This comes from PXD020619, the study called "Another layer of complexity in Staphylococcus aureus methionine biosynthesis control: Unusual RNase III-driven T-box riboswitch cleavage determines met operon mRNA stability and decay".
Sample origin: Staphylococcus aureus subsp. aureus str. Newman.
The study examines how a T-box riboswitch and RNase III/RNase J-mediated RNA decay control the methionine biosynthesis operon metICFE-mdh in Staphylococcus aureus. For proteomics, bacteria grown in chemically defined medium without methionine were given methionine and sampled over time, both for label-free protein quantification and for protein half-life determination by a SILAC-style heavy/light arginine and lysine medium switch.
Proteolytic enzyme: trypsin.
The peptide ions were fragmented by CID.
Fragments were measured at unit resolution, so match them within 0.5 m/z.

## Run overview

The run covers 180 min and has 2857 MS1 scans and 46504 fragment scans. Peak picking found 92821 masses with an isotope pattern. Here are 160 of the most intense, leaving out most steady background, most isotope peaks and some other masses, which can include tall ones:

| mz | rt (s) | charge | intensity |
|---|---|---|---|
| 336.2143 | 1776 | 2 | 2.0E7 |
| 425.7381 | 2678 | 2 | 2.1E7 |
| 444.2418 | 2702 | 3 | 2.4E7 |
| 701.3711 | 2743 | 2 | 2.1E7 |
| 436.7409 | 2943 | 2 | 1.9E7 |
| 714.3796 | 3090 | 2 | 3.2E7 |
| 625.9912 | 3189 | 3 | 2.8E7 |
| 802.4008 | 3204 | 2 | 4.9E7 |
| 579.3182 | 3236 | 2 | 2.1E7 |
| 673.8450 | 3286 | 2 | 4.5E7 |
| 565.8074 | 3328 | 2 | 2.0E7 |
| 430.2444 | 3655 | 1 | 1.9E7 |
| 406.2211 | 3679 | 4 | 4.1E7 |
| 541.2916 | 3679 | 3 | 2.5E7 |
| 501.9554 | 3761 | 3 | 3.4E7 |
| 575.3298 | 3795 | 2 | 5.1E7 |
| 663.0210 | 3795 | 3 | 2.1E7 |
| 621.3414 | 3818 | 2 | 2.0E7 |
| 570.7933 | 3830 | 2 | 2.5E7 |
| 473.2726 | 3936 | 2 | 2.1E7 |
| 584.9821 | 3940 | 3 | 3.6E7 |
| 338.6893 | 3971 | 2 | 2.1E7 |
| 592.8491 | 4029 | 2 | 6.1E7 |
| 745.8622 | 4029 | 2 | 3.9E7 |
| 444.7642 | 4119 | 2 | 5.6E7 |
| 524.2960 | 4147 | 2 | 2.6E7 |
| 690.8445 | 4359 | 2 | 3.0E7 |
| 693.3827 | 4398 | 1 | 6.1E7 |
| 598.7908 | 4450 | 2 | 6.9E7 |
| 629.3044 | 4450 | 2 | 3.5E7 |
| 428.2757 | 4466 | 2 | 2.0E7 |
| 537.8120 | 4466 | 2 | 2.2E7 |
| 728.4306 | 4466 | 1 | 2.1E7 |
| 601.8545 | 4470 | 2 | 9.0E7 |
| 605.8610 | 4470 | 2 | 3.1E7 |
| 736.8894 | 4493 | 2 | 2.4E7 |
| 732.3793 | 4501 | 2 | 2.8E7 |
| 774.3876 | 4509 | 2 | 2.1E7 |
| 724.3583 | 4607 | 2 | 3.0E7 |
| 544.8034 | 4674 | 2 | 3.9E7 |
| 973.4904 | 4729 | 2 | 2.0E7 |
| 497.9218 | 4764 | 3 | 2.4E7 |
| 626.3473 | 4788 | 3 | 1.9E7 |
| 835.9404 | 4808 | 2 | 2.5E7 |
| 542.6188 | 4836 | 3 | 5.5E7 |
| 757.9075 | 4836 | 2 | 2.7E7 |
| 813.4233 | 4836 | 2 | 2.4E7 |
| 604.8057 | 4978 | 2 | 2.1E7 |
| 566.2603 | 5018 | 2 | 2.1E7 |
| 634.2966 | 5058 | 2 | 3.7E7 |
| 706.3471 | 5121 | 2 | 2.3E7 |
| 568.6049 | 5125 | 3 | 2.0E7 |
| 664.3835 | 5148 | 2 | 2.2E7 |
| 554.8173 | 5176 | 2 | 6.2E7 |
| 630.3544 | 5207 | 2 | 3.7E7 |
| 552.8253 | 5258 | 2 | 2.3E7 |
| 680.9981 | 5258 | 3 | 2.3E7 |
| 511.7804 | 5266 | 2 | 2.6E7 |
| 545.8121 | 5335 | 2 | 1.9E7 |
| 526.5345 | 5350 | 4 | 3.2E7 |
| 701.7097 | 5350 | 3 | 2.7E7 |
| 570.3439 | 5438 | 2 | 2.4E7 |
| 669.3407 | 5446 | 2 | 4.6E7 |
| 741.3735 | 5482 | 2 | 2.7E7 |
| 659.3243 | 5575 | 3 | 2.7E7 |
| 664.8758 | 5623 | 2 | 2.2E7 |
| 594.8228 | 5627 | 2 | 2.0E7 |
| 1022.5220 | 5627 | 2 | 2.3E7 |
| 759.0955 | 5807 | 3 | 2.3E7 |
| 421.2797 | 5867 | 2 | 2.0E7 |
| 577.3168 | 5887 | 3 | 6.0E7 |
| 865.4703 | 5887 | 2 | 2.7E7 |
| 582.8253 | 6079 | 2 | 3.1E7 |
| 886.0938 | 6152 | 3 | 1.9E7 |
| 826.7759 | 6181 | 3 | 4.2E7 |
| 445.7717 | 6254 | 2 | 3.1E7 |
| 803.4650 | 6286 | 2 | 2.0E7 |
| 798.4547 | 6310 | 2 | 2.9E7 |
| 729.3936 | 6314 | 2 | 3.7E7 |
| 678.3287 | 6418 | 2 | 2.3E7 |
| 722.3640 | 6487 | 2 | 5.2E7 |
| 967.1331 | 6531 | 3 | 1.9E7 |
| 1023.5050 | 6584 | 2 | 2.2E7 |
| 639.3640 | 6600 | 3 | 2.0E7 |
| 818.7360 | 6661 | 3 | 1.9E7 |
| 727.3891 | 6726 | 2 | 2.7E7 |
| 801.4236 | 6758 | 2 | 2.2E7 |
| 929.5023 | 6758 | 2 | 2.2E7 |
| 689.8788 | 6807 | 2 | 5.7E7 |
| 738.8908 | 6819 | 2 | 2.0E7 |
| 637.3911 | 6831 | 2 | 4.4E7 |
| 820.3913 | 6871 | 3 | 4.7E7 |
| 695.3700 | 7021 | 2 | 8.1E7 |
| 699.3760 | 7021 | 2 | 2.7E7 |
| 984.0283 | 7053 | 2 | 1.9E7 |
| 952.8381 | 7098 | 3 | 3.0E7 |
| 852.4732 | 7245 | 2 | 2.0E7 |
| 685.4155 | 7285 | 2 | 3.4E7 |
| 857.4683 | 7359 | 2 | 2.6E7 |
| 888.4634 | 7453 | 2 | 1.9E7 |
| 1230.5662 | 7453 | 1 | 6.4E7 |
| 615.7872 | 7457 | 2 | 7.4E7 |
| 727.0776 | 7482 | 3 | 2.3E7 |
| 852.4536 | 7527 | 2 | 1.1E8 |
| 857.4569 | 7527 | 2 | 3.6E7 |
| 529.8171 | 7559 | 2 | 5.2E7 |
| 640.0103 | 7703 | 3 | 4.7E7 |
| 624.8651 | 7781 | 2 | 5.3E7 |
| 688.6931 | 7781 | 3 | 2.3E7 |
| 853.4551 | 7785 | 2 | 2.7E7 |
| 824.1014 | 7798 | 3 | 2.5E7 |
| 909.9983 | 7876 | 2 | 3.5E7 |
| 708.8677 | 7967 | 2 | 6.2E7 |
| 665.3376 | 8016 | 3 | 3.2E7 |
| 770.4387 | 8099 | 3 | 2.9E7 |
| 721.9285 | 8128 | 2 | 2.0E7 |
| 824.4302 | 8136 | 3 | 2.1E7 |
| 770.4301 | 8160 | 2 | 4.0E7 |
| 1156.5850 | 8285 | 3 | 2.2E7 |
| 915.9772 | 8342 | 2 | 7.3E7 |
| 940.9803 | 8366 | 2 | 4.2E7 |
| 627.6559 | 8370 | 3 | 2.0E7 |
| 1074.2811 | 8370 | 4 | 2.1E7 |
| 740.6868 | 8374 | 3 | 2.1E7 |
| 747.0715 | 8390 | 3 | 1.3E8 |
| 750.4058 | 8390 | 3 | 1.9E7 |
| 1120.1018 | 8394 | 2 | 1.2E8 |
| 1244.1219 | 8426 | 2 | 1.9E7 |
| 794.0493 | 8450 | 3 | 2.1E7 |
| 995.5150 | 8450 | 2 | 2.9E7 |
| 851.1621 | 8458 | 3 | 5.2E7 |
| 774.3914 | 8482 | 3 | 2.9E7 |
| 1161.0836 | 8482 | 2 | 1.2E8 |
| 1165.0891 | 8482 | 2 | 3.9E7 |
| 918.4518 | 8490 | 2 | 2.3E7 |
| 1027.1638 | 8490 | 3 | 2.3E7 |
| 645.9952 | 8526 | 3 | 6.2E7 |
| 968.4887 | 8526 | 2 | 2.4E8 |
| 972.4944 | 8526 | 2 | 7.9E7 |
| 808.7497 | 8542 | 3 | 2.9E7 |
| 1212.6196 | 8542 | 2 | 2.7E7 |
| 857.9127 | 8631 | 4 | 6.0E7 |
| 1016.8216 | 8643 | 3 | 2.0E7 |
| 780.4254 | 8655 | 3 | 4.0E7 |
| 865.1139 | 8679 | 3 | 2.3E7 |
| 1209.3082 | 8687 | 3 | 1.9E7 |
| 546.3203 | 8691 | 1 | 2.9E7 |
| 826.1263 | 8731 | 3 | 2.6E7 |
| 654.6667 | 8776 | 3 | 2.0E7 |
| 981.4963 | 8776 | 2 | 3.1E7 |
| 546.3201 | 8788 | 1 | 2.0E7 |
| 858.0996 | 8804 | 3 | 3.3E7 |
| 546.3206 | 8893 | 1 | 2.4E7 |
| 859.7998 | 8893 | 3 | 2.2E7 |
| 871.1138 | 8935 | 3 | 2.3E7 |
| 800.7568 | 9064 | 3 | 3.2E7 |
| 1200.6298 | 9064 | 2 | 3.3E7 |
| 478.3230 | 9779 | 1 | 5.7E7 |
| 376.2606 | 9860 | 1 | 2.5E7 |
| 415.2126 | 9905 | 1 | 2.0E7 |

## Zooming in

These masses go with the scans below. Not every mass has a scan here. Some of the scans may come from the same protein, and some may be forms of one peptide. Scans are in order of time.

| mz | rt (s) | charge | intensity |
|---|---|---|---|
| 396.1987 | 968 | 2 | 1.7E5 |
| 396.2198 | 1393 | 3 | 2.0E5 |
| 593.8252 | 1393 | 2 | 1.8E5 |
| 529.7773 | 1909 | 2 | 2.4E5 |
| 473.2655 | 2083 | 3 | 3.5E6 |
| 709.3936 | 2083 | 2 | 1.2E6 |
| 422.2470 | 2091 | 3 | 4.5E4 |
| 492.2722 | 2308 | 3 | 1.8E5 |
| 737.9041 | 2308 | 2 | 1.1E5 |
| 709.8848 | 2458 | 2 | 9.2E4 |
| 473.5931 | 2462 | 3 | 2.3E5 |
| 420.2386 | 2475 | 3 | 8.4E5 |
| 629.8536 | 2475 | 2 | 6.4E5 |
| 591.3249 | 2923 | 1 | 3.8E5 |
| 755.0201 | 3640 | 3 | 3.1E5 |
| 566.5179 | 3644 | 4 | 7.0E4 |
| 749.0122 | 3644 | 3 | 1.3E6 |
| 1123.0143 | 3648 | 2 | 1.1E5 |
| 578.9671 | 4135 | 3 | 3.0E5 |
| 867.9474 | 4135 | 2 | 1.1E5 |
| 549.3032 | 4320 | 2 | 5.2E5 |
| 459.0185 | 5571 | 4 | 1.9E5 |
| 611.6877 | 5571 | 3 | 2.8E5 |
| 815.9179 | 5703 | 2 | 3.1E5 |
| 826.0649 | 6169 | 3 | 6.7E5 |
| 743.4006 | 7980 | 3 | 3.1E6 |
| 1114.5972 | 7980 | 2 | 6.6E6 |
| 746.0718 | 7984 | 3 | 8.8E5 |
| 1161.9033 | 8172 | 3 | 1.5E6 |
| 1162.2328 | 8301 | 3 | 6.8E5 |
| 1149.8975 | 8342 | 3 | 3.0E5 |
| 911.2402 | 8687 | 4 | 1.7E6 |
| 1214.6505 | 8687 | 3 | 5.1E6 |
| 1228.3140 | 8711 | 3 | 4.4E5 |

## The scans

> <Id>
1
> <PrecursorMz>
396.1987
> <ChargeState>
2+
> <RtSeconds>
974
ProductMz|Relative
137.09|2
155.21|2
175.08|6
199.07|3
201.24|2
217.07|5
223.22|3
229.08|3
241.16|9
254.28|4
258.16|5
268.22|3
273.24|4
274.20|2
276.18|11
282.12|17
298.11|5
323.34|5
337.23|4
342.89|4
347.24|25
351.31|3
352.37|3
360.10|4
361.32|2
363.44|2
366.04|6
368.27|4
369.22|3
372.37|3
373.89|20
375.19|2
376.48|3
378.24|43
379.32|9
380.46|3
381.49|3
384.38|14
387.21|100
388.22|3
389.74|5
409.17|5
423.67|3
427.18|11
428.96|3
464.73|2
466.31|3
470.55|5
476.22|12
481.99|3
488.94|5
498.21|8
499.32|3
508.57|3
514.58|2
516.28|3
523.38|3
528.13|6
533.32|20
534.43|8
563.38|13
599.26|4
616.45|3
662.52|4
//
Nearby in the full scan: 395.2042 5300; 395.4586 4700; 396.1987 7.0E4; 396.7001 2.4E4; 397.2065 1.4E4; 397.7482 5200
Assigned peaks: y1 = 175.08, b2 = 229.08, y2-H2O = 258.16, y2 = 276.18, y5(2+) = 282.12, b3-H2O = 298.11, y3 = 347.24, prec-H2O(2+) = 387.21, b4-H2O = 427.18, y4 = 476.22, b5-H2O = 498.21, b5-H2O 13C = 499.32, b5 = 516.28, y5 = 563.38, b6-H2O = 599.26
Peptide: EVSEATR
Match probability: 95%
Alternative assignments: none close
Protein: Triosephosphate isomerase (tpiA, A6QF83)

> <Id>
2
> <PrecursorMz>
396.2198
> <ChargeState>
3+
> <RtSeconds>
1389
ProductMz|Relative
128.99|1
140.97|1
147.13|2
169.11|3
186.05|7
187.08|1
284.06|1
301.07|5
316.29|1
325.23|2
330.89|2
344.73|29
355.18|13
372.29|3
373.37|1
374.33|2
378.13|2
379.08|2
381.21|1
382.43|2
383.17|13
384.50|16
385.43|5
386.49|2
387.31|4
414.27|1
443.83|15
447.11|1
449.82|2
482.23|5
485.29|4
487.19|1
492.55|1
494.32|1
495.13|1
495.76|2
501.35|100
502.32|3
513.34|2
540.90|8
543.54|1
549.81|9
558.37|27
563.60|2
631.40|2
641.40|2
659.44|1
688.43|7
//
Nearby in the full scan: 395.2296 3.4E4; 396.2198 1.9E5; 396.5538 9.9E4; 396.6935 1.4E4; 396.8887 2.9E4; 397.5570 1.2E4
Assigned peaks: b2-NH3 = 169.11, b2 = 186.05, b3 = 301.07, y6(2+) = 344.73, y3 = 374.33, b4-NH3 = 383.17, y8(2+) = 443.83, b5-NH3 = 482.23, y4-NH3 = 485.29, y9(2+) = 501.35, y10(2+) = 558.37, y5 = 631.40, y6 = 688.43
Peptide: ANDVVGEQVKK
Match probability: 99%
Alternative assignments: none close
Protein: Triosephosphate isomerase (tpiA, A6QF83)

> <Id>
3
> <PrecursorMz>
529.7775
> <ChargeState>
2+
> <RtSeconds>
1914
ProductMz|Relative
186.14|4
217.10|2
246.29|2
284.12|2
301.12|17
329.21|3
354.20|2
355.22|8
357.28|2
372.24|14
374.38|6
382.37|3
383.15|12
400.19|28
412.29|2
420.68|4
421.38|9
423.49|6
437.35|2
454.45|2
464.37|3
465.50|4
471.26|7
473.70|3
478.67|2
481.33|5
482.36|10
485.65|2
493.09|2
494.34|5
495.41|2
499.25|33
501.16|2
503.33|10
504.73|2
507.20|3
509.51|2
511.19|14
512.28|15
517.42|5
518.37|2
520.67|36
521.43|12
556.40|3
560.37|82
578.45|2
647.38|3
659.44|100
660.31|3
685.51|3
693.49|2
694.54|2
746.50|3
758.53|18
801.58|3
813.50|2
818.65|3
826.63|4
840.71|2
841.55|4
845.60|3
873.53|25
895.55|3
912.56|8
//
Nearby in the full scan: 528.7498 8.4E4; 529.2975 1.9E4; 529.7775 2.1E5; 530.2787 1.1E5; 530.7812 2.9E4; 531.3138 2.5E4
Against scan 2, this peptide measures about 128.10 Da lighter. Recurring here: that scan's b2 and b3. Shifted by that mass, divided by the ion's charge: scan 2's y3 to 246.29 (y2 here), y5 to 503.33 (y4 here), y6 to 560.37 (y5 here), y10(2+) to 494.34 (y9(2+) here).
Assigned peaks: b2 = 186.14, y2 = 246.29, b3-NH3 = 284.12, b3 = 301.12, y3-NH3 = 357.28, a4 = 372.24, y3 = 374.38, b4-H2O = 382.37, b4-NH3 = 383.15, b4 = 400.19, b5-H2O = 481.33, b5-NH3 = 482.36, y9(2+) = 494.34, b5 = 499.25, y4 = 503.33, prec-H2O(2+) = 520.67, b6 = 556.40, y5 = 560.37, y6 = 659.44, y6 13C = 660.31, b7 = 685.51, y7 = 758.53, y8 = 873.53, b9-NH3 = 895.55, b9 = 912.56
Peptide: ANDVVGEQVK
Match probability: 99%
Alternative assignments: none close
Protein: Triosephosphate isomerase (tpiA, A6QF83)

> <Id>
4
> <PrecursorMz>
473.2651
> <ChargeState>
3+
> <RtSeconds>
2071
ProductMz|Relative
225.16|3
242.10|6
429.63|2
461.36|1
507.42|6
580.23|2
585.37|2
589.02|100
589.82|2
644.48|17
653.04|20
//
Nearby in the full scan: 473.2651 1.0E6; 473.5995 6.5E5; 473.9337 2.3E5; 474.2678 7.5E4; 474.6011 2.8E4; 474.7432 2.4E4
Assigned peaks: b2-NH3 = 225.16, b2 = 242.10, y10(2+) = 507.42, y5 = 585.37, y11(2+) = 589.02, y12(2+) = 653.04
Peptide: IQYGGSVKPNNIK
Match probability: 90%
Alternative assignments: none close
Protein: Triosephosphate isomerase (tpiA, A6QF83)

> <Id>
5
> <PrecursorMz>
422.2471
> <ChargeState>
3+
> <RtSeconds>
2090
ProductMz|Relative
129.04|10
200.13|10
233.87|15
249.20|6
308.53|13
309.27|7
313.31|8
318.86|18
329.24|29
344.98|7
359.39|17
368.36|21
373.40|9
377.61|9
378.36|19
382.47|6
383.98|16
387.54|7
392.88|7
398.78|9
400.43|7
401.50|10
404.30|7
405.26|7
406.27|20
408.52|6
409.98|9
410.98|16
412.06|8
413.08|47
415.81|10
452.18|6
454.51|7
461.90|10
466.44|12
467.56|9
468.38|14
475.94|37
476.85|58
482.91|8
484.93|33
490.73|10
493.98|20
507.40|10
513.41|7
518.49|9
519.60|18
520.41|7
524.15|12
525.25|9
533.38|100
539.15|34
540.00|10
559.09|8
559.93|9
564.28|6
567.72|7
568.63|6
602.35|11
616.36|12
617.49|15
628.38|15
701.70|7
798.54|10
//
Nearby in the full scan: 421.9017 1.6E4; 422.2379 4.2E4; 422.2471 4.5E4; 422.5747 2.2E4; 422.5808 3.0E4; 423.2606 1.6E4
Assigned peaks: y1-H2O = 129.04, b2 = 200.13, y5(2+) = 309.27, b3 = 313.31, y6(2+) = 377.61, y10(3+) = 398.78, y8(2+) = 476.85, y9(2+) = 533.38, b10(2+) = 559.93, y5 = 617.49
Peptide: AKIPTHVEIEK
Match probability: 99%
Alternative assignments: none close
Protein: Endoribonuclease MazF (mazF, A6QIR4)

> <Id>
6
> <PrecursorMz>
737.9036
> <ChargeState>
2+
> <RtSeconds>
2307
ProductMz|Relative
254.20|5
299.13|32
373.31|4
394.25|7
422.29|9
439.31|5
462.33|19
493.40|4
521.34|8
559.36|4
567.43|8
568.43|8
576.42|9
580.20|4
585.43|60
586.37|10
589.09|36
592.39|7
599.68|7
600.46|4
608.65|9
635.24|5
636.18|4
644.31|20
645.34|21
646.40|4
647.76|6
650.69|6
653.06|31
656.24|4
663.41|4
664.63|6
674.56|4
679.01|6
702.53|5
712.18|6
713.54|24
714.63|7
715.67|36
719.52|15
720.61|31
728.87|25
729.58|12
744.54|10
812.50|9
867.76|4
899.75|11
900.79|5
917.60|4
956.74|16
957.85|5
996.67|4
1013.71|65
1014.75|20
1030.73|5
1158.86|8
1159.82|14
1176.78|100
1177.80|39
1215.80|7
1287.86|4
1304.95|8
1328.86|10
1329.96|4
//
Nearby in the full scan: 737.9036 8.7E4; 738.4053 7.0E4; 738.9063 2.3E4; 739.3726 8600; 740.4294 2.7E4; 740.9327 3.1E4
Compared with scan 4, this peptide measures about 57.02 Da heavier. The peaks in common include that scan's y5, y11(2+) and y12(2+). Shifted by that mass: scan 4's b2 to 299.13.
Assigned peaks: b2 = 299.13, b3 = 462.33, b5-NH3 = 559.36, y5-H2O = 567.43, y5-NH3 = 568.43, b5 = 576.42, y5 = 585.43, y5 13C = 586.37, y11(2+) = 589.09, b11(2+) = 608.65, b6-H2O = 645.34, y12(2+) = 653.06, b6 = 663.41, y6 = 713.54, y6 13C = 714.63, prec-H2O(2+) = 728.87, b7-H2O = 744.54, y7 = 812.50, y8 = 899.75, y8 13C = 900.79, y9 = 956.74, y9 13C = 957.85, y10-NH3 = 996.67, y10 = 1013.71, y10 13C = 1014.75, y11-NH3 = 1159.82, y11 = 1176.78, y11 13C = 1177.80, b11 = 1215.80, y12-NH3 = 1287.86, y12 = 1304.95, b12 = 1328.86, b12 13C = 1329.96
Peptide: (+57.02)-IQYGGSVKPNNIK
Match probability: 85%
Alternative assignments: something unlisted (prob. 15%)
Protein: Triosephosphate isomerase (tpiA, A6QF83)

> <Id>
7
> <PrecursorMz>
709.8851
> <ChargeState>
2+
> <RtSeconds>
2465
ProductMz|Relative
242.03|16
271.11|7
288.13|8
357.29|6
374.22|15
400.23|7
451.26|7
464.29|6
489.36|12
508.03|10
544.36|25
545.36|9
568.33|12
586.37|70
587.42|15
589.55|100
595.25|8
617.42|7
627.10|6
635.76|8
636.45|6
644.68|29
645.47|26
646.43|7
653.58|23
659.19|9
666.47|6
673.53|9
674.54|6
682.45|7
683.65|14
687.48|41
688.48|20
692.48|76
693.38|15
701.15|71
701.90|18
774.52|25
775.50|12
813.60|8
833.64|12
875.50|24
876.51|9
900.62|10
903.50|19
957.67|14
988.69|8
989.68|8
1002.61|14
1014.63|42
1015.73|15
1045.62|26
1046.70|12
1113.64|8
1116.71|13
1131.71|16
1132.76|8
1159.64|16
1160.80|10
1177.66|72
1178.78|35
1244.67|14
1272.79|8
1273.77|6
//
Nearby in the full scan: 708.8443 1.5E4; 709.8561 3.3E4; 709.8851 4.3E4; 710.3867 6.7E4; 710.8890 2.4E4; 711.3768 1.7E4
Compared with scan 6, the neutral mass is about 56.04 Da lighter. Recurring here: that scan's y11(2+). Moved by the same mass: scan 6's b11 to 1159.64, b12 to 1272.79, y9 to 900.62 (y8 here), y10 to 957.67 (y9 here).
Assigned peaks: y3-NH3 = 357.29, y3 = 374.22, y8(2+) = 451.26, y4 = 489.36, y10(2+) = 508.03, y5-H2O = 568.33, y5 = 586.37, y5 13C = 587.42, y11(2+) = 589.55, y12(2+) = 653.58, b7-H2O = 687.48, b7-H2O 13C = 688.48, prec-H2O(2+) = 701.15, y7 = 813.60, b8 = 833.64, y8 = 900.62, y9 = 957.67, y10 = 1014.63, y10 13C = 1015.73, b10 = 1045.62, b10 13C = 1046.70, b11 = 1159.64, b11 13C = 1160.80, y11 = 1177.66, y11 13C = 1178.78, a12 = 1244.67, b12 = 1272.79, b12 13C = 1273.77
Peptide: IQYGGSVKPN(+0.98)NIK
Match probability: 95%
Alternative assignments: none close
Protein: Triosephosphate isomerase (tpiA, A6QF83)

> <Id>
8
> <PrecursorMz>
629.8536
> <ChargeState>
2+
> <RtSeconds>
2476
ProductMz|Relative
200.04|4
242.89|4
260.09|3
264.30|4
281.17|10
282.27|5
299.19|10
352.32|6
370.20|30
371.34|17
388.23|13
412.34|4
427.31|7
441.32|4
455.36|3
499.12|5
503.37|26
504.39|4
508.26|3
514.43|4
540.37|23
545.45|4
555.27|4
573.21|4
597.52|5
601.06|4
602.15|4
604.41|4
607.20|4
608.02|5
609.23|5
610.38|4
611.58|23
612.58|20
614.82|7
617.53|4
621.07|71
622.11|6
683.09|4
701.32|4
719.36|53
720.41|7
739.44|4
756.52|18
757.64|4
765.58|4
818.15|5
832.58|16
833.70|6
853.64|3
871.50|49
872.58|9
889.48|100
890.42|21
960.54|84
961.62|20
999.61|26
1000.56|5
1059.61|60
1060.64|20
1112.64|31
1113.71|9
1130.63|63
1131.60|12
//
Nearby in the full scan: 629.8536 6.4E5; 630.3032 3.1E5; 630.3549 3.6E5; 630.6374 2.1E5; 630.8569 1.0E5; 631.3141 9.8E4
Assigned peaks: b2 = 200.04, y2 = 260.09, b3-H2O = 281.17, b3 = 299.19, b4-H2O = 352.32, b4 = 370.20, y3 = 388.23, b5 = 427.31, y4 = 503.37, y4 13C = 504.39, b6 = 540.37, prec-H2O(2+) = 621.07, y6-H2O = 701.32, y6 = 719.36, y6 13C = 720.41, b8-NH3 = 739.44, b8 = 756.52, b8 13C = 757.64, y7 = 832.58, y7 13C = 833.70, b9 = 871.50, b9 13C = 872.58, y8 = 889.48, y8 13C = 890.42, y9 = 960.54, y9 13C = 961.62, b10 = 999.61, b10 13C = 1000.56, y10 = 1059.61, y10 13C = 1060.64, b11 = 1112.64, b11 13C = 1113.71, y11 = 1130.63, y11 13C = 1131.60
Peptide: KAVAGLSEDQLK
Match probability: 99%
Alternative assignments: none close
Protein: Triosephosphate isomerase (tpiA, A6QF83)

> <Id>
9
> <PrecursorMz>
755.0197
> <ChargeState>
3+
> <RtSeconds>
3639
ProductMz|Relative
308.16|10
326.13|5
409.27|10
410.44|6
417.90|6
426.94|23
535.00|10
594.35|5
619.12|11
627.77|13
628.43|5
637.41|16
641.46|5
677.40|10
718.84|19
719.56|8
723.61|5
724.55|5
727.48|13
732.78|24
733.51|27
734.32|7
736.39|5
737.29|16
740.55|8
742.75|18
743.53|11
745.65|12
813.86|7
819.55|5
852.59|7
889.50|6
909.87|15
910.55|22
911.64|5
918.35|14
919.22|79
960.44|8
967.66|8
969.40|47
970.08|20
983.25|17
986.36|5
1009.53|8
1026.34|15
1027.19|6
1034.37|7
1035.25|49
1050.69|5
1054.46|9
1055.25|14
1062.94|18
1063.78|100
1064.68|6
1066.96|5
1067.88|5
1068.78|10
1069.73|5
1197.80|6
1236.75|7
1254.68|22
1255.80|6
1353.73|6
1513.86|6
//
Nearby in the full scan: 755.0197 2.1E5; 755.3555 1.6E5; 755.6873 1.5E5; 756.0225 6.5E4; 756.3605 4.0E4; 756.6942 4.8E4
Assigned peaks: b3-H2O = 308.16, b3 = 326.13, b4-H2O = 409.27, y7(2+) = 426.94, y9(2+) = 535.00, y5 = 594.35, y11(2+) = 627.77, b6 = 637.41, y12(2+) = 677.40, y6 = 723.61, y14(2+) = 813.86, y7 = 852.59, b8 = 910.55, b8 13C = 911.64, y16(2+) = 919.22, y8 = 967.66, y17(2+) = 969.40, b17(2+) = 983.25, b9 = 1009.53, y18-H2O(2+) or b18(2+) = 1026.34, y18(2+) = 1035.25, y9-H2O = 1050.69, b19(2+) = 1055.25, y19(2+) = 1063.78, y9 = 1068.78, y9 13C = 1069.73, y10 = 1197.80, y11 = 1254.68, y11 13C = 1255.80, y12 = 1353.73, y13 = 1513.86
Peptide: HGMTPIIC(+57.02)VGETDEER(+10.01)ESGK(+8.01)
Match probability: 99%
Alternative assignments: none close
Protein: Triosephosphate isomerase (tpiA, A6QF83)

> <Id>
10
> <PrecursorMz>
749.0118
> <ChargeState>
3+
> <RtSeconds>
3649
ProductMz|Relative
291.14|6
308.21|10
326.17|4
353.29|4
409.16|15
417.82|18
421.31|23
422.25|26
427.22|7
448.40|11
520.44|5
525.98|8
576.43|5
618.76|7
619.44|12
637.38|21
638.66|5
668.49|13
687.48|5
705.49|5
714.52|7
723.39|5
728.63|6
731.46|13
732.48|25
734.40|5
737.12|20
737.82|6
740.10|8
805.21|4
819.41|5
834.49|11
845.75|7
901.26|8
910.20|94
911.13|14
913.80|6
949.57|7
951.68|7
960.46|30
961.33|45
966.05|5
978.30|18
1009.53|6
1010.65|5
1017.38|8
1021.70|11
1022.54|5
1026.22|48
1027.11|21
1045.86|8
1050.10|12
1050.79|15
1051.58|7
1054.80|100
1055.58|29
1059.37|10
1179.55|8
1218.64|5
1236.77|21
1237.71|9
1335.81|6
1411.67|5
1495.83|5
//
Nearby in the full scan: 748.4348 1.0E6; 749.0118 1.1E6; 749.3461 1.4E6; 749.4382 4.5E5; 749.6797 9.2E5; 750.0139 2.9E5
Compared with scan 9, this peptide measures about 18.02 Da lighter. Shared peaks include scan 9's b3, b6 and b9. Moved by the same mass, divided by the ion's charge: scan 9's y5 to 576.43, y6 to 705.49, y7 to 834.49, y7(2+) to 417.82, y8 to 949.57.
Assigned peaks: y3 = 291.14, b3-H2O = 308.21, b3 = 326.17, y6(2+) = 353.29, b4-H2O = 409.16, y7(2+) = 417.82, b4 = 427.22, y9(2+) = 525.98, y5 = 576.43, y11(2+) = 618.76, b6 = 637.38, y12(2+) = 668.49, y6-H2O = 687.48, y6 = 705.49, b7-H2O = 732.48, y14(2+) = 805.21, y7 = 834.49, y16-H2O(2+) = 901.26, y16(2+) = 910.20, b16(2+) = 913.80, y8 = 949.57, y17-H2O(2+) = 951.68, y17(2+) = 960.46, b17(2+) = 978.30, b9 = 1009.53, b18(2+) = 1021.70, y18(2+) = 1026.22, b19(2+) = 1050.10, y19(2+) = 1054.80, y10 = 1179.55, y11-H2O = 1218.64, y11 = 1236.77, y11 13C = 1237.71, y12 = 1335.81, b13 = 1411.67, y13 = 1495.83
Peptide: HGMTPIIC(+57.02)VGETDEERESGK
Match probability: 99%
Alternative assignments: none close
Protein: Triosephosphate isomerase (tpiA, A6QF83)

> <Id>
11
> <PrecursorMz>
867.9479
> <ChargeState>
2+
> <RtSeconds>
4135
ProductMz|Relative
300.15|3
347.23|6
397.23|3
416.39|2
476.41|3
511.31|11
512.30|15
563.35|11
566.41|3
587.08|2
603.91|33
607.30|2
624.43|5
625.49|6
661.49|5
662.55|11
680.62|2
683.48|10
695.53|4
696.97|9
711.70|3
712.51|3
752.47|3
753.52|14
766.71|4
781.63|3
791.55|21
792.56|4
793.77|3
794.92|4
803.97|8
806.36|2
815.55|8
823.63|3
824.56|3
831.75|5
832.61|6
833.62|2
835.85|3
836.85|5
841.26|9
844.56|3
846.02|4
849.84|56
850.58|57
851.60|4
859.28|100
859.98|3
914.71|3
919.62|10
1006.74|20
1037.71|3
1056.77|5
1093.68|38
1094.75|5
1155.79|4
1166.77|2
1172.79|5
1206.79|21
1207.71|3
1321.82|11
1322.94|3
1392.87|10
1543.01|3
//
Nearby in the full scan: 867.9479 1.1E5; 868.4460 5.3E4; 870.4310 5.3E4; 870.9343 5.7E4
Compared with scan 1, this peptide measures about 943.50 Da heavier. Recurring here: that scan's y3, y4 and y5. Shifted by that mass, divided by the ion's charge: that scan's b2 to 1172.79 (b11 here), y5(2+) to 753.52 (y14(2+) here).
Assigned peaks: y3 = 347.23, b4-NH3 = 397.23, y4 = 476.41, b5-H2O = 511.31, b5-NH3 = 512.30, y5 = 563.35, y11(2+) = 603.91, b6-H2O = 624.43, b6-NH3 = 625.49, y12(2+) = 661.49, y6 = 662.55, y13(2+) = 696.97, y14(2+) = 753.52, y7 = 791.55, y7 13C = 792.56, prec-H2O(2+) = 859.28, y8 = 919.62, y9 = 1006.74, b10-NH3 = 1056.77, y10 = 1093.68, y10 13C = 1094.75, b11-NH3 = 1155.79, b11 = 1172.79, y11 = 1206.79, y11 13C = 1207.71, y12 = 1321.82, y12 13C = 1322.94, y13 = 1392.87, b15-H2O = 1543.01
Peptide: QTIADLSSKEVSEATR
Match probability: 99%
Alternative assignments: none close
Protein: Triosephosphate isomerase (tpiA, A6QF83)

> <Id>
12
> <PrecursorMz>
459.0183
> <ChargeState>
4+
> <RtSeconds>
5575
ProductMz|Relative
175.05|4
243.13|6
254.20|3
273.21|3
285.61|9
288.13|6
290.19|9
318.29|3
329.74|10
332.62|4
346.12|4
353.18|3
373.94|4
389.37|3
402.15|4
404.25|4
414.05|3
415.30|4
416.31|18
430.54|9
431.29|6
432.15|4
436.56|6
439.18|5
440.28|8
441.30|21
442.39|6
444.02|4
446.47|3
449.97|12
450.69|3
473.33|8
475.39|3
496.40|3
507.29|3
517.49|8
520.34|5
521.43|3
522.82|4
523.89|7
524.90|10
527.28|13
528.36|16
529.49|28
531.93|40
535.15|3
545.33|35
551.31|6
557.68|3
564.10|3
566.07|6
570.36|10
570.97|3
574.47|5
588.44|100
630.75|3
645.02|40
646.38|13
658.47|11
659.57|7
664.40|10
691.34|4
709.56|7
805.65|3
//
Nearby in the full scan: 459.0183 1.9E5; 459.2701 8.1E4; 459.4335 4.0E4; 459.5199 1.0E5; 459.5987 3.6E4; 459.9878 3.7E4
Assigned peaks: y1 = 175.05, y2 = 288.13, y5(2+) = 329.74, y3 = 416.31, b11(3+) = 430.54, b12(3+) = 473.33, b4 = 520.34, y4-NH3 = 528.36, b9(2+) = 531.93, y4 = 545.33, b10(2+) = 588.44, b11(2+) = 645.02, y5 = 658.47
Peptide: YKLDKDSVILLEQIR
Match probability: 99%
Alternative assignments: none close
Protein: Endoribonuclease MazF (mazF, A6QIR4)

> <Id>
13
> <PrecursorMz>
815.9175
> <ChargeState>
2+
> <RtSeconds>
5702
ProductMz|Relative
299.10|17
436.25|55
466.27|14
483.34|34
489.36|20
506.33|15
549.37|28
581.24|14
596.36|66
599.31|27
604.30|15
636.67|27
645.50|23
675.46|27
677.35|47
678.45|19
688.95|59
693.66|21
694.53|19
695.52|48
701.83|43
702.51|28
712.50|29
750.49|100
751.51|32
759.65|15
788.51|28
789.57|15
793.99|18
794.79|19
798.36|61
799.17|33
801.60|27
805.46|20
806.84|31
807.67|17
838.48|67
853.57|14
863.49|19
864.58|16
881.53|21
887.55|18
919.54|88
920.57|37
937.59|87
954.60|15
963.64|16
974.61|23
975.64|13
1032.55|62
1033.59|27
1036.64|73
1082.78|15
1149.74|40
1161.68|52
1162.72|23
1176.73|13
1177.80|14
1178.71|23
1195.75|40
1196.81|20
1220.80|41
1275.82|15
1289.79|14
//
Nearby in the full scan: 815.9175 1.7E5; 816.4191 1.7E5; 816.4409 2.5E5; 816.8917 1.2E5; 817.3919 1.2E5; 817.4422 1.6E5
Assigned peaks: y4 = 436.25, y5 = 549.37, b5 = 599.31, y11(2+) = 645.50, y6 = 677.35, y6 13C = 678.45, b6-NH3 = 695.52, y12(2+) = 701.83, b6 = 712.50, y13(2+) = 759.65, y7 = 805.46, prec-H2O(2+) = 806.84, y8 = 919.54, y8 13C = 920.57, b8-NH3 = 937.59, b8 = 954.60, y9 = 1032.55, y9 13C = 1033.59, b9 = 1082.78, y10 = 1161.68, y10 13C = 1162.72, b10-NH3 = 1178.71, b10 = 1195.75, b10 13C = 1196.81, y11 = 1289.79
Peptide: LDIQELNQQISDSK
Match probability: 99%
Alternative assignments: none close
Protein: Uncharacterized protein (NWMN_1435, A0A0H3K8Q2)

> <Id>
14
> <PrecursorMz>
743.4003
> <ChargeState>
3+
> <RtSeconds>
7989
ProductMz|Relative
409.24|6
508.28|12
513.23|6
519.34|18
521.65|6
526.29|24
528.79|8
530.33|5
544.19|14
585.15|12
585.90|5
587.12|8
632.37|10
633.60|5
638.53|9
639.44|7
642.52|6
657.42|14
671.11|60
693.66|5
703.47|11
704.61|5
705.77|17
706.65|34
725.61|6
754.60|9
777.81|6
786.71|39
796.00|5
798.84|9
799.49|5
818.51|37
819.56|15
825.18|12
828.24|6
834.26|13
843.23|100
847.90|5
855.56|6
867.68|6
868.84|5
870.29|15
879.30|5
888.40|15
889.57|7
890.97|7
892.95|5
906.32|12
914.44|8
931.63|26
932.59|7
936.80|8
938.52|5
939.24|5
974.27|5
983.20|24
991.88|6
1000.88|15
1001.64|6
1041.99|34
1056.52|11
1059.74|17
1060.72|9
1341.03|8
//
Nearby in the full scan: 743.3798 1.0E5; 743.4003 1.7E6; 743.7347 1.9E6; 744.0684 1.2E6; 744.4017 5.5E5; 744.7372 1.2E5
Assigned peaks: y5 = 519.34, b5-H2O = 526.29, b10(2+) = 528.79, y10(2+) = 530.33, b5 = 544.19, b11(2+) = 585.15, y11(2+) = 587.12, y6 = 632.37, b6 = 657.42, y13(2+) = 671.11, y7 = 703.47, y7 13C = 704.61, y14(2+) = 706.65, b14-H2O(2+) = 754.60, y15(2+) = 786.71, b15(2+) = 798.84, y8 = 818.51, y8 13C = 819.56, y16(2+) = 843.23, b16(2+) = 855.56, b8 = 888.40, b8 13C = 889.57, b17(2+) = 906.32, y9 = 931.63, y9 13C = 932.59, b19-H2O(2+) = 983.20, y19(2+) = 1000.88, b20(2+) = 1041.99, b10 = 1056.52, y10 = 1059.74, y10 13C = 1060.72
Peptide: EVESVIC(+57.02)APAIQLDALTTAVK
Match probability: 99%
Alternative assignments: none close
Protein: Triosephosphate isomerase (tpiA, A6QF83)

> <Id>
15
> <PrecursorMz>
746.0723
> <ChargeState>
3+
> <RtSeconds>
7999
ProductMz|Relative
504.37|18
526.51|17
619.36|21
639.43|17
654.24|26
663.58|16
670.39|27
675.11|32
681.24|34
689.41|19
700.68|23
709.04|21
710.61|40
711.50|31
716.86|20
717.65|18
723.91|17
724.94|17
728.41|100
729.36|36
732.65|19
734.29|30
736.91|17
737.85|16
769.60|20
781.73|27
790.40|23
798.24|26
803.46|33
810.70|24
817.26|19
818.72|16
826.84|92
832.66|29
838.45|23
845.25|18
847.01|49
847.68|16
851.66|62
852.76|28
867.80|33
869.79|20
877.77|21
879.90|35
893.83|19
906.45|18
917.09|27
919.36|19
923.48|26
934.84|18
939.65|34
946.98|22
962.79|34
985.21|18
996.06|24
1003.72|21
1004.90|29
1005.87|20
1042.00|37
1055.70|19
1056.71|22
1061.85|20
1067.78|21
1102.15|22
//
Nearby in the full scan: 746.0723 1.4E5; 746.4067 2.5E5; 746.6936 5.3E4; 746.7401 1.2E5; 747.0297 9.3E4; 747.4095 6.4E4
Against scan 14, the neutral mass is about 8.02 Da heavier. Shared peaks include scan 14's b10 and b20(2+). Shifted by that mass, divided by the ion's charge: scan 14's y8 to 826.84, y9 to 939.65, y10 to 1067.78, y13(2+) to 675.11, y14(2+) to 710.61.
Assigned peaks: b6-H2O = 639.43, y13(2+) = 675.11, y14(2+) = 710.61, y8 = 826.84, y16(2+) = 847.01, y9 = 939.65, y19(2+) = 1004.90, b20(2+) = 1042.00, b10 = 1056.71, y10 = 1067.78
Peptide: EVESVIC(+57.02)APAIQLDALTTAVK(+8.01)
Match probability: 99%
Alternative assignments: none close
Protein: Triosephosphate isomerase (tpiA, A6QF83)

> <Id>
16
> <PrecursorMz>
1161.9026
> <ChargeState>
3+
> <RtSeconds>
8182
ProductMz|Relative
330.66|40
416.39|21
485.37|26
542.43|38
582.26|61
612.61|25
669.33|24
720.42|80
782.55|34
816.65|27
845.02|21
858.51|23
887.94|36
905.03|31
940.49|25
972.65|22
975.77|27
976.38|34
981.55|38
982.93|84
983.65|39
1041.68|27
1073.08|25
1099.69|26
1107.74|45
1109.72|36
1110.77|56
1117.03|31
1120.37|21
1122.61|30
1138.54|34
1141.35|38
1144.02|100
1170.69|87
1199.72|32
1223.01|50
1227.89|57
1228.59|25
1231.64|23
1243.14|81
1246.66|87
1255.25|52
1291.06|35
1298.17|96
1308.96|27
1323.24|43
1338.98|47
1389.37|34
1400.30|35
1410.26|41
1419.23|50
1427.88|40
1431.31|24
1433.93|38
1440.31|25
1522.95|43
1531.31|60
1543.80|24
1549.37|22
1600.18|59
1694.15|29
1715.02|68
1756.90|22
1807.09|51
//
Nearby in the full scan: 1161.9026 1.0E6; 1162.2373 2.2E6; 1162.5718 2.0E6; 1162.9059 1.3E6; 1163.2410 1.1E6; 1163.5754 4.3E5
Assigned peaks: y4 = 416.39, b6 = 612.61, b7 = 669.33, b17(2+) = 905.03, b18(2+) = 940.49, y20-H2O(2+) = 972.65, y20(2+) = 981.55, y10 = 982.93, y12 = 1170.69, b12 = 1246.66, y25(2+) = 1308.96, b14 = 1522.95
Peptide: AQGLEIGAQNTYFEDNGAFTGETSPVALADLGVK
Match probability: 60%
Alternative assignments: something unlisted (prob. 40%)
Protein: Triosephosphate isomerase (tpiA, A6QF83), if the peptide is right

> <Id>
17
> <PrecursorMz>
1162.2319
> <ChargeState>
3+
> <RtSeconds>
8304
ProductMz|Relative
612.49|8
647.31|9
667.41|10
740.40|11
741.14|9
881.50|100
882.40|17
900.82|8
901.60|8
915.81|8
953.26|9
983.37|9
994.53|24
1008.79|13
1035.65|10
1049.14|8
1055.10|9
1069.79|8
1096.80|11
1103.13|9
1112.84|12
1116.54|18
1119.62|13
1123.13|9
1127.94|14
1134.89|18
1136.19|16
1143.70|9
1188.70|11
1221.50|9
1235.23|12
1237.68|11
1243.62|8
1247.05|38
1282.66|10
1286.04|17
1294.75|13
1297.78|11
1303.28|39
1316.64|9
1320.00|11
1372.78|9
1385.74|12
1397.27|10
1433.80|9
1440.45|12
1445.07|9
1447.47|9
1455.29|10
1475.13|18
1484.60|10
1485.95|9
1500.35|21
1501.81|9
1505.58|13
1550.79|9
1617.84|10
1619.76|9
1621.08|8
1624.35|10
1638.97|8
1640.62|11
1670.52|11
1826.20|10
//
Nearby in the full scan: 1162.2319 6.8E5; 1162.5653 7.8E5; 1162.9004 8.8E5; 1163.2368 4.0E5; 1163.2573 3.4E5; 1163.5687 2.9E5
Assigned peaks: no assignments
Peptide: no peptide assigned

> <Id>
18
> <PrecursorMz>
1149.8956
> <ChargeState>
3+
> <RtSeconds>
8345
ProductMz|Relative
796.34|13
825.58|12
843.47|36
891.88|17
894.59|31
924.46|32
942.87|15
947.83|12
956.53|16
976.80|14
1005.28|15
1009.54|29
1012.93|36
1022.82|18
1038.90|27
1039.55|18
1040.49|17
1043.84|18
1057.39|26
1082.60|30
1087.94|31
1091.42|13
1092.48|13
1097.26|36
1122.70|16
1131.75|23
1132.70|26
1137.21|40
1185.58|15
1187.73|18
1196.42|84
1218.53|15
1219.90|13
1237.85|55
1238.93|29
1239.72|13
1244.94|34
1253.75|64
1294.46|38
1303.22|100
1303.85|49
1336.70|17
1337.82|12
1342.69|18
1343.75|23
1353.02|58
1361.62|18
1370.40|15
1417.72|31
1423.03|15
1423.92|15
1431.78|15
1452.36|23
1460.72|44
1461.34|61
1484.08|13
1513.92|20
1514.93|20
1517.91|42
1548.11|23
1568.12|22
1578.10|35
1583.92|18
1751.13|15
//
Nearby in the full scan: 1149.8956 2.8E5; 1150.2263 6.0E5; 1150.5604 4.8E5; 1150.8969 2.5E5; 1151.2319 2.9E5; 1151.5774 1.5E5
Assigned peaks: b8-H2O = 825.58, b8 = 843.47, y8 = 894.59, y9 = 1009.54, b18(2+) = 1012.93, b10-H2O = 1039.55, b10 = 1057.39, y19(2+) = 1097.26, y10 = 1122.70, y21(2+) = 1196.42, y11 = 1237.85, y11 13C = 1238.93, y22(2+) = 1253.75, y23(2+) = 1303.22, y12 = 1336.70, y12 13C = 1337.82, y24(2+) = 1353.02, y26(2+) = 1460.72, y28(2+) = 1568.12, b29(2+) = 1578.10, y14 = 1583.92
Peptide: LAETLSEVVDTPMHQVNC(+57.02)SVDLDTESLLGFK
Match probability: 98%
Alternative assignments: none close
Protein: Uncharacterized protein SAV1409 (SAV1409, Q99U78)

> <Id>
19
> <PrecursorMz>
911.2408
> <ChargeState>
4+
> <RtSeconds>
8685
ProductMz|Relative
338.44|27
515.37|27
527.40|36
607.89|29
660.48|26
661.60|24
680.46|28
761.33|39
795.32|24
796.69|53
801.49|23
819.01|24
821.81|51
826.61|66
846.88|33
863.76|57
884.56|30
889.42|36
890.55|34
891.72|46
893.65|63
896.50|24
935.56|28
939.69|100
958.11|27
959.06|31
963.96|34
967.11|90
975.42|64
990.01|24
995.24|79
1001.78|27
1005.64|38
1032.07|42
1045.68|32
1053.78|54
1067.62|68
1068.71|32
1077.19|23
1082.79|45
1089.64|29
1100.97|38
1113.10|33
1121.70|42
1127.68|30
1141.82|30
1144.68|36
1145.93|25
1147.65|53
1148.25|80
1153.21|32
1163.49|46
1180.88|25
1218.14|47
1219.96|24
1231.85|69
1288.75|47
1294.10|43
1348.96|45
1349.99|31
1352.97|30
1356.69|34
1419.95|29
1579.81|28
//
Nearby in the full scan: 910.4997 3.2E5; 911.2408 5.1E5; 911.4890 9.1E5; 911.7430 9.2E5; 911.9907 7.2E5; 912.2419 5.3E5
Compared with scan 15, the neutral mass is about 1405.74 Da heavier. Shared peaks include scan 15's y8, y9 and y10.
Assigned peaks: y5 = 527.40, b6 = 660.48, y8 = 826.61, y17(2+) = 896.50, y9 = 939.69, b18(2+) = 975.42, y28(3+) = 995.24, b19(2+) = 1032.07, y10 = 1067.62, y32(3+) = 1127.68, b21(2+) = 1147.65, y11 = 1180.88, b23(2+) = 1231.85, y13 = 1348.96, y13 13C = 1349.99, y14 = 1419.95, y15 = 1579.81
Peptide: DFVNALPTLPDSK(+8.01)EVESVIC(+57.02)APAIQLDALTTAVK(+8.01)
Match probability: 90%
Alternative assignments: none close
Protein: Triosephosphate isomerase (tpiA, A6QF83)

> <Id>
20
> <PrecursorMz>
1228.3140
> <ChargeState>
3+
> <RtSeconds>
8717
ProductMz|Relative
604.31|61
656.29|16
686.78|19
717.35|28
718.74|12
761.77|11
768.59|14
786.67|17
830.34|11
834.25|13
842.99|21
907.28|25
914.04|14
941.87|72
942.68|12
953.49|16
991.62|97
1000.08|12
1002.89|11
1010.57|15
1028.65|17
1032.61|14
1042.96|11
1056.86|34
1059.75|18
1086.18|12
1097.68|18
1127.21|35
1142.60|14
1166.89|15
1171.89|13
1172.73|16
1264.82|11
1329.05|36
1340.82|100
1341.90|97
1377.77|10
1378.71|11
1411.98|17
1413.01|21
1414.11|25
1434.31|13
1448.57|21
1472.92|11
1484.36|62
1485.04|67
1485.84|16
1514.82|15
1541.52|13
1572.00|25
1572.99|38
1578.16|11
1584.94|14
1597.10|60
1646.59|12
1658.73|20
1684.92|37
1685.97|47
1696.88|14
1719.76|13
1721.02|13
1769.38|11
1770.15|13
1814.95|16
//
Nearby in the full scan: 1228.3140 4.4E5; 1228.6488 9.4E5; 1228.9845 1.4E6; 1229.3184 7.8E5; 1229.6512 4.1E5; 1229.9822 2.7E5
Assigned peaks: b5 = 604.31, b6 = 717.35, b16(2+) = 907.28, b18(2+) = 1000.08, b9-H2O = 1010.57, b9 = 1028.65, b19(2+) = 1056.86, y10 = 1059.75, y11 = 1172.73, y13 = 1340.82, y13 13C = 1341.90, y14 = 1411.98, y15 = 1572.00, b14 = 1584.94, y16 = 1684.92, y16 13C = 1685.97, b32(2+) = 1719.76, b33(2+) = 1769.38
Peptide: (+57.02)-DFVNALPTLPDSKEVESVIC(+57.02)APAIQLDALTTAVK
Match probability: 30%
Alternative assignments: something unlisted (prob. 70%)
Protein: Triosephosphate isomerase (tpiA, A6QF83), if the peptide is right

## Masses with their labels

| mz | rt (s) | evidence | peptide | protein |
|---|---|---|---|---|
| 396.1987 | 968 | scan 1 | EVSEATR | tpiA |
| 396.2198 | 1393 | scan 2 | ANDVVGEQVKK | tpiA |
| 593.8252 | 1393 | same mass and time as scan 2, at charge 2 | ANDVVGEQVKK | tpiA |
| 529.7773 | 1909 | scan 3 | ANDVVGEQVK | tpiA |
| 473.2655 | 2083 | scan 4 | IQYGGSVKPNNIK | tpiA |
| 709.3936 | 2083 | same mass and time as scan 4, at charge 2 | IQYGGSVKPNNIK | tpiA |
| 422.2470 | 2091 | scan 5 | AKIPTHVEIEK | mazF |
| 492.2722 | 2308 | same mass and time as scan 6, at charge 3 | (+57.02)-IQYGGSVKPNNIK | tpiA |
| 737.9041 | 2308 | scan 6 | (+57.02)-IQYGGSVKPNNIK | tpiA |
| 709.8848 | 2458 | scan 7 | IQYGGSVKPN(+0.98)NIK | tpiA |
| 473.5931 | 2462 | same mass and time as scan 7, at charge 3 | IQYGGSVKPN(+0.98)NIK | tpiA |
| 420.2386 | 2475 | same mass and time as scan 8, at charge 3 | KAVAGLSEDQLK | tpiA |
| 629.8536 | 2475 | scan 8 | KAVAGLSEDQLK | tpiA |
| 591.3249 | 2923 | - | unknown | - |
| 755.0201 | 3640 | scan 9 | HGMTPIIC(+57.02)VGETDEER(+10.01)ESGK(+8.01) | tpiA |
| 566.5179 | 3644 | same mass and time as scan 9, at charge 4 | HGMTPIIC(+57.02)VGETDEER(+10.01)ESGK(+8.01) | tpiA |
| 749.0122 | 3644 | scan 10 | HGMTPIIC(+57.02)VGETDEERESGK | tpiA |
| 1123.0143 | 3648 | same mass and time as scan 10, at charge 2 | HGMTPIIC(+57.02)VGETDEERESGK | tpiA |
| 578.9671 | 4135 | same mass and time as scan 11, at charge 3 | QTIADLSSKEVSEATR | tpiA |
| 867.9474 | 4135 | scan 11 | QTIADLSSKEVSEATR | tpiA |
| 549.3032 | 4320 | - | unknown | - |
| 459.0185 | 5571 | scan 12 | YKLDKDSVILLEQIR | mazF |
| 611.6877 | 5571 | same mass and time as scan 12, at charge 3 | YKLDKDSVILLEQIR | mazF |
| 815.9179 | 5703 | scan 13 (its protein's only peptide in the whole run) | LDIQELNQQISDSK | Uncharacterized protein (A0A0H3K8Q2) (rests on one peptide) |
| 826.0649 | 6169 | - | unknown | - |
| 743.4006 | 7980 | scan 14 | EVESVIC(+57.02)APAIQLDALTTAVK | tpiA |
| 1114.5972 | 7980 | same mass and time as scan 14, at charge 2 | EVESVIC(+57.02)APAIQLDALTTAVK | tpiA |
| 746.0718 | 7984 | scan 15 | EVESVIC(+57.02)APAIQLDALTTAVK(+8.01) | tpiA |
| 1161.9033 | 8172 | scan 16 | AQGLEIGAQNTYFEDNGAFTGETSPVALADLGVK (uncertain) | tpiA, if the peptide is right |
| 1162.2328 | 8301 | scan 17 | unknown | - |
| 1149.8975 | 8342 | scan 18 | LAETLSEVVDTPMHQVNC(+57.02)SVDLDTESLLGFK | SAV1409 |
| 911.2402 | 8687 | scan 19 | DFVNALPTLPDSK(+8.01)EVESVIC(+57.02)APAIQLDALTTAVK(+8.01) | tpiA |
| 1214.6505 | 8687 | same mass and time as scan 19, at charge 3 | DFVNALPTLPDSK(+8.01)EVESVIC(+57.02)APAIQLDALTTAVK(+8.01) | tpiA |
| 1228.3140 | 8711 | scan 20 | (+57.02)-DFVNALPTLPDSKEVESVIC(+57.02)APAIQLDALTTAVK (only a guess) | tpiA, if the peptide is right |

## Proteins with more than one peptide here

- Scans 1, 2, 3, 4, 6, 7, 8, 9, 10, 11, 14, 15 and 19: 9 peptides of Triosephosphate isomerase (tpiA, A6QF83). These scans cover residues 21-54, 121-162 and 194-222 of its 253 residues. Scans 16 and 20 may belong here too.
- Scans 5 and 12: 2 peptides of Endoribonuclease MazF (mazF, A6QIR4). These scans cover residues 53-63 and 66-80 of its 120 residues.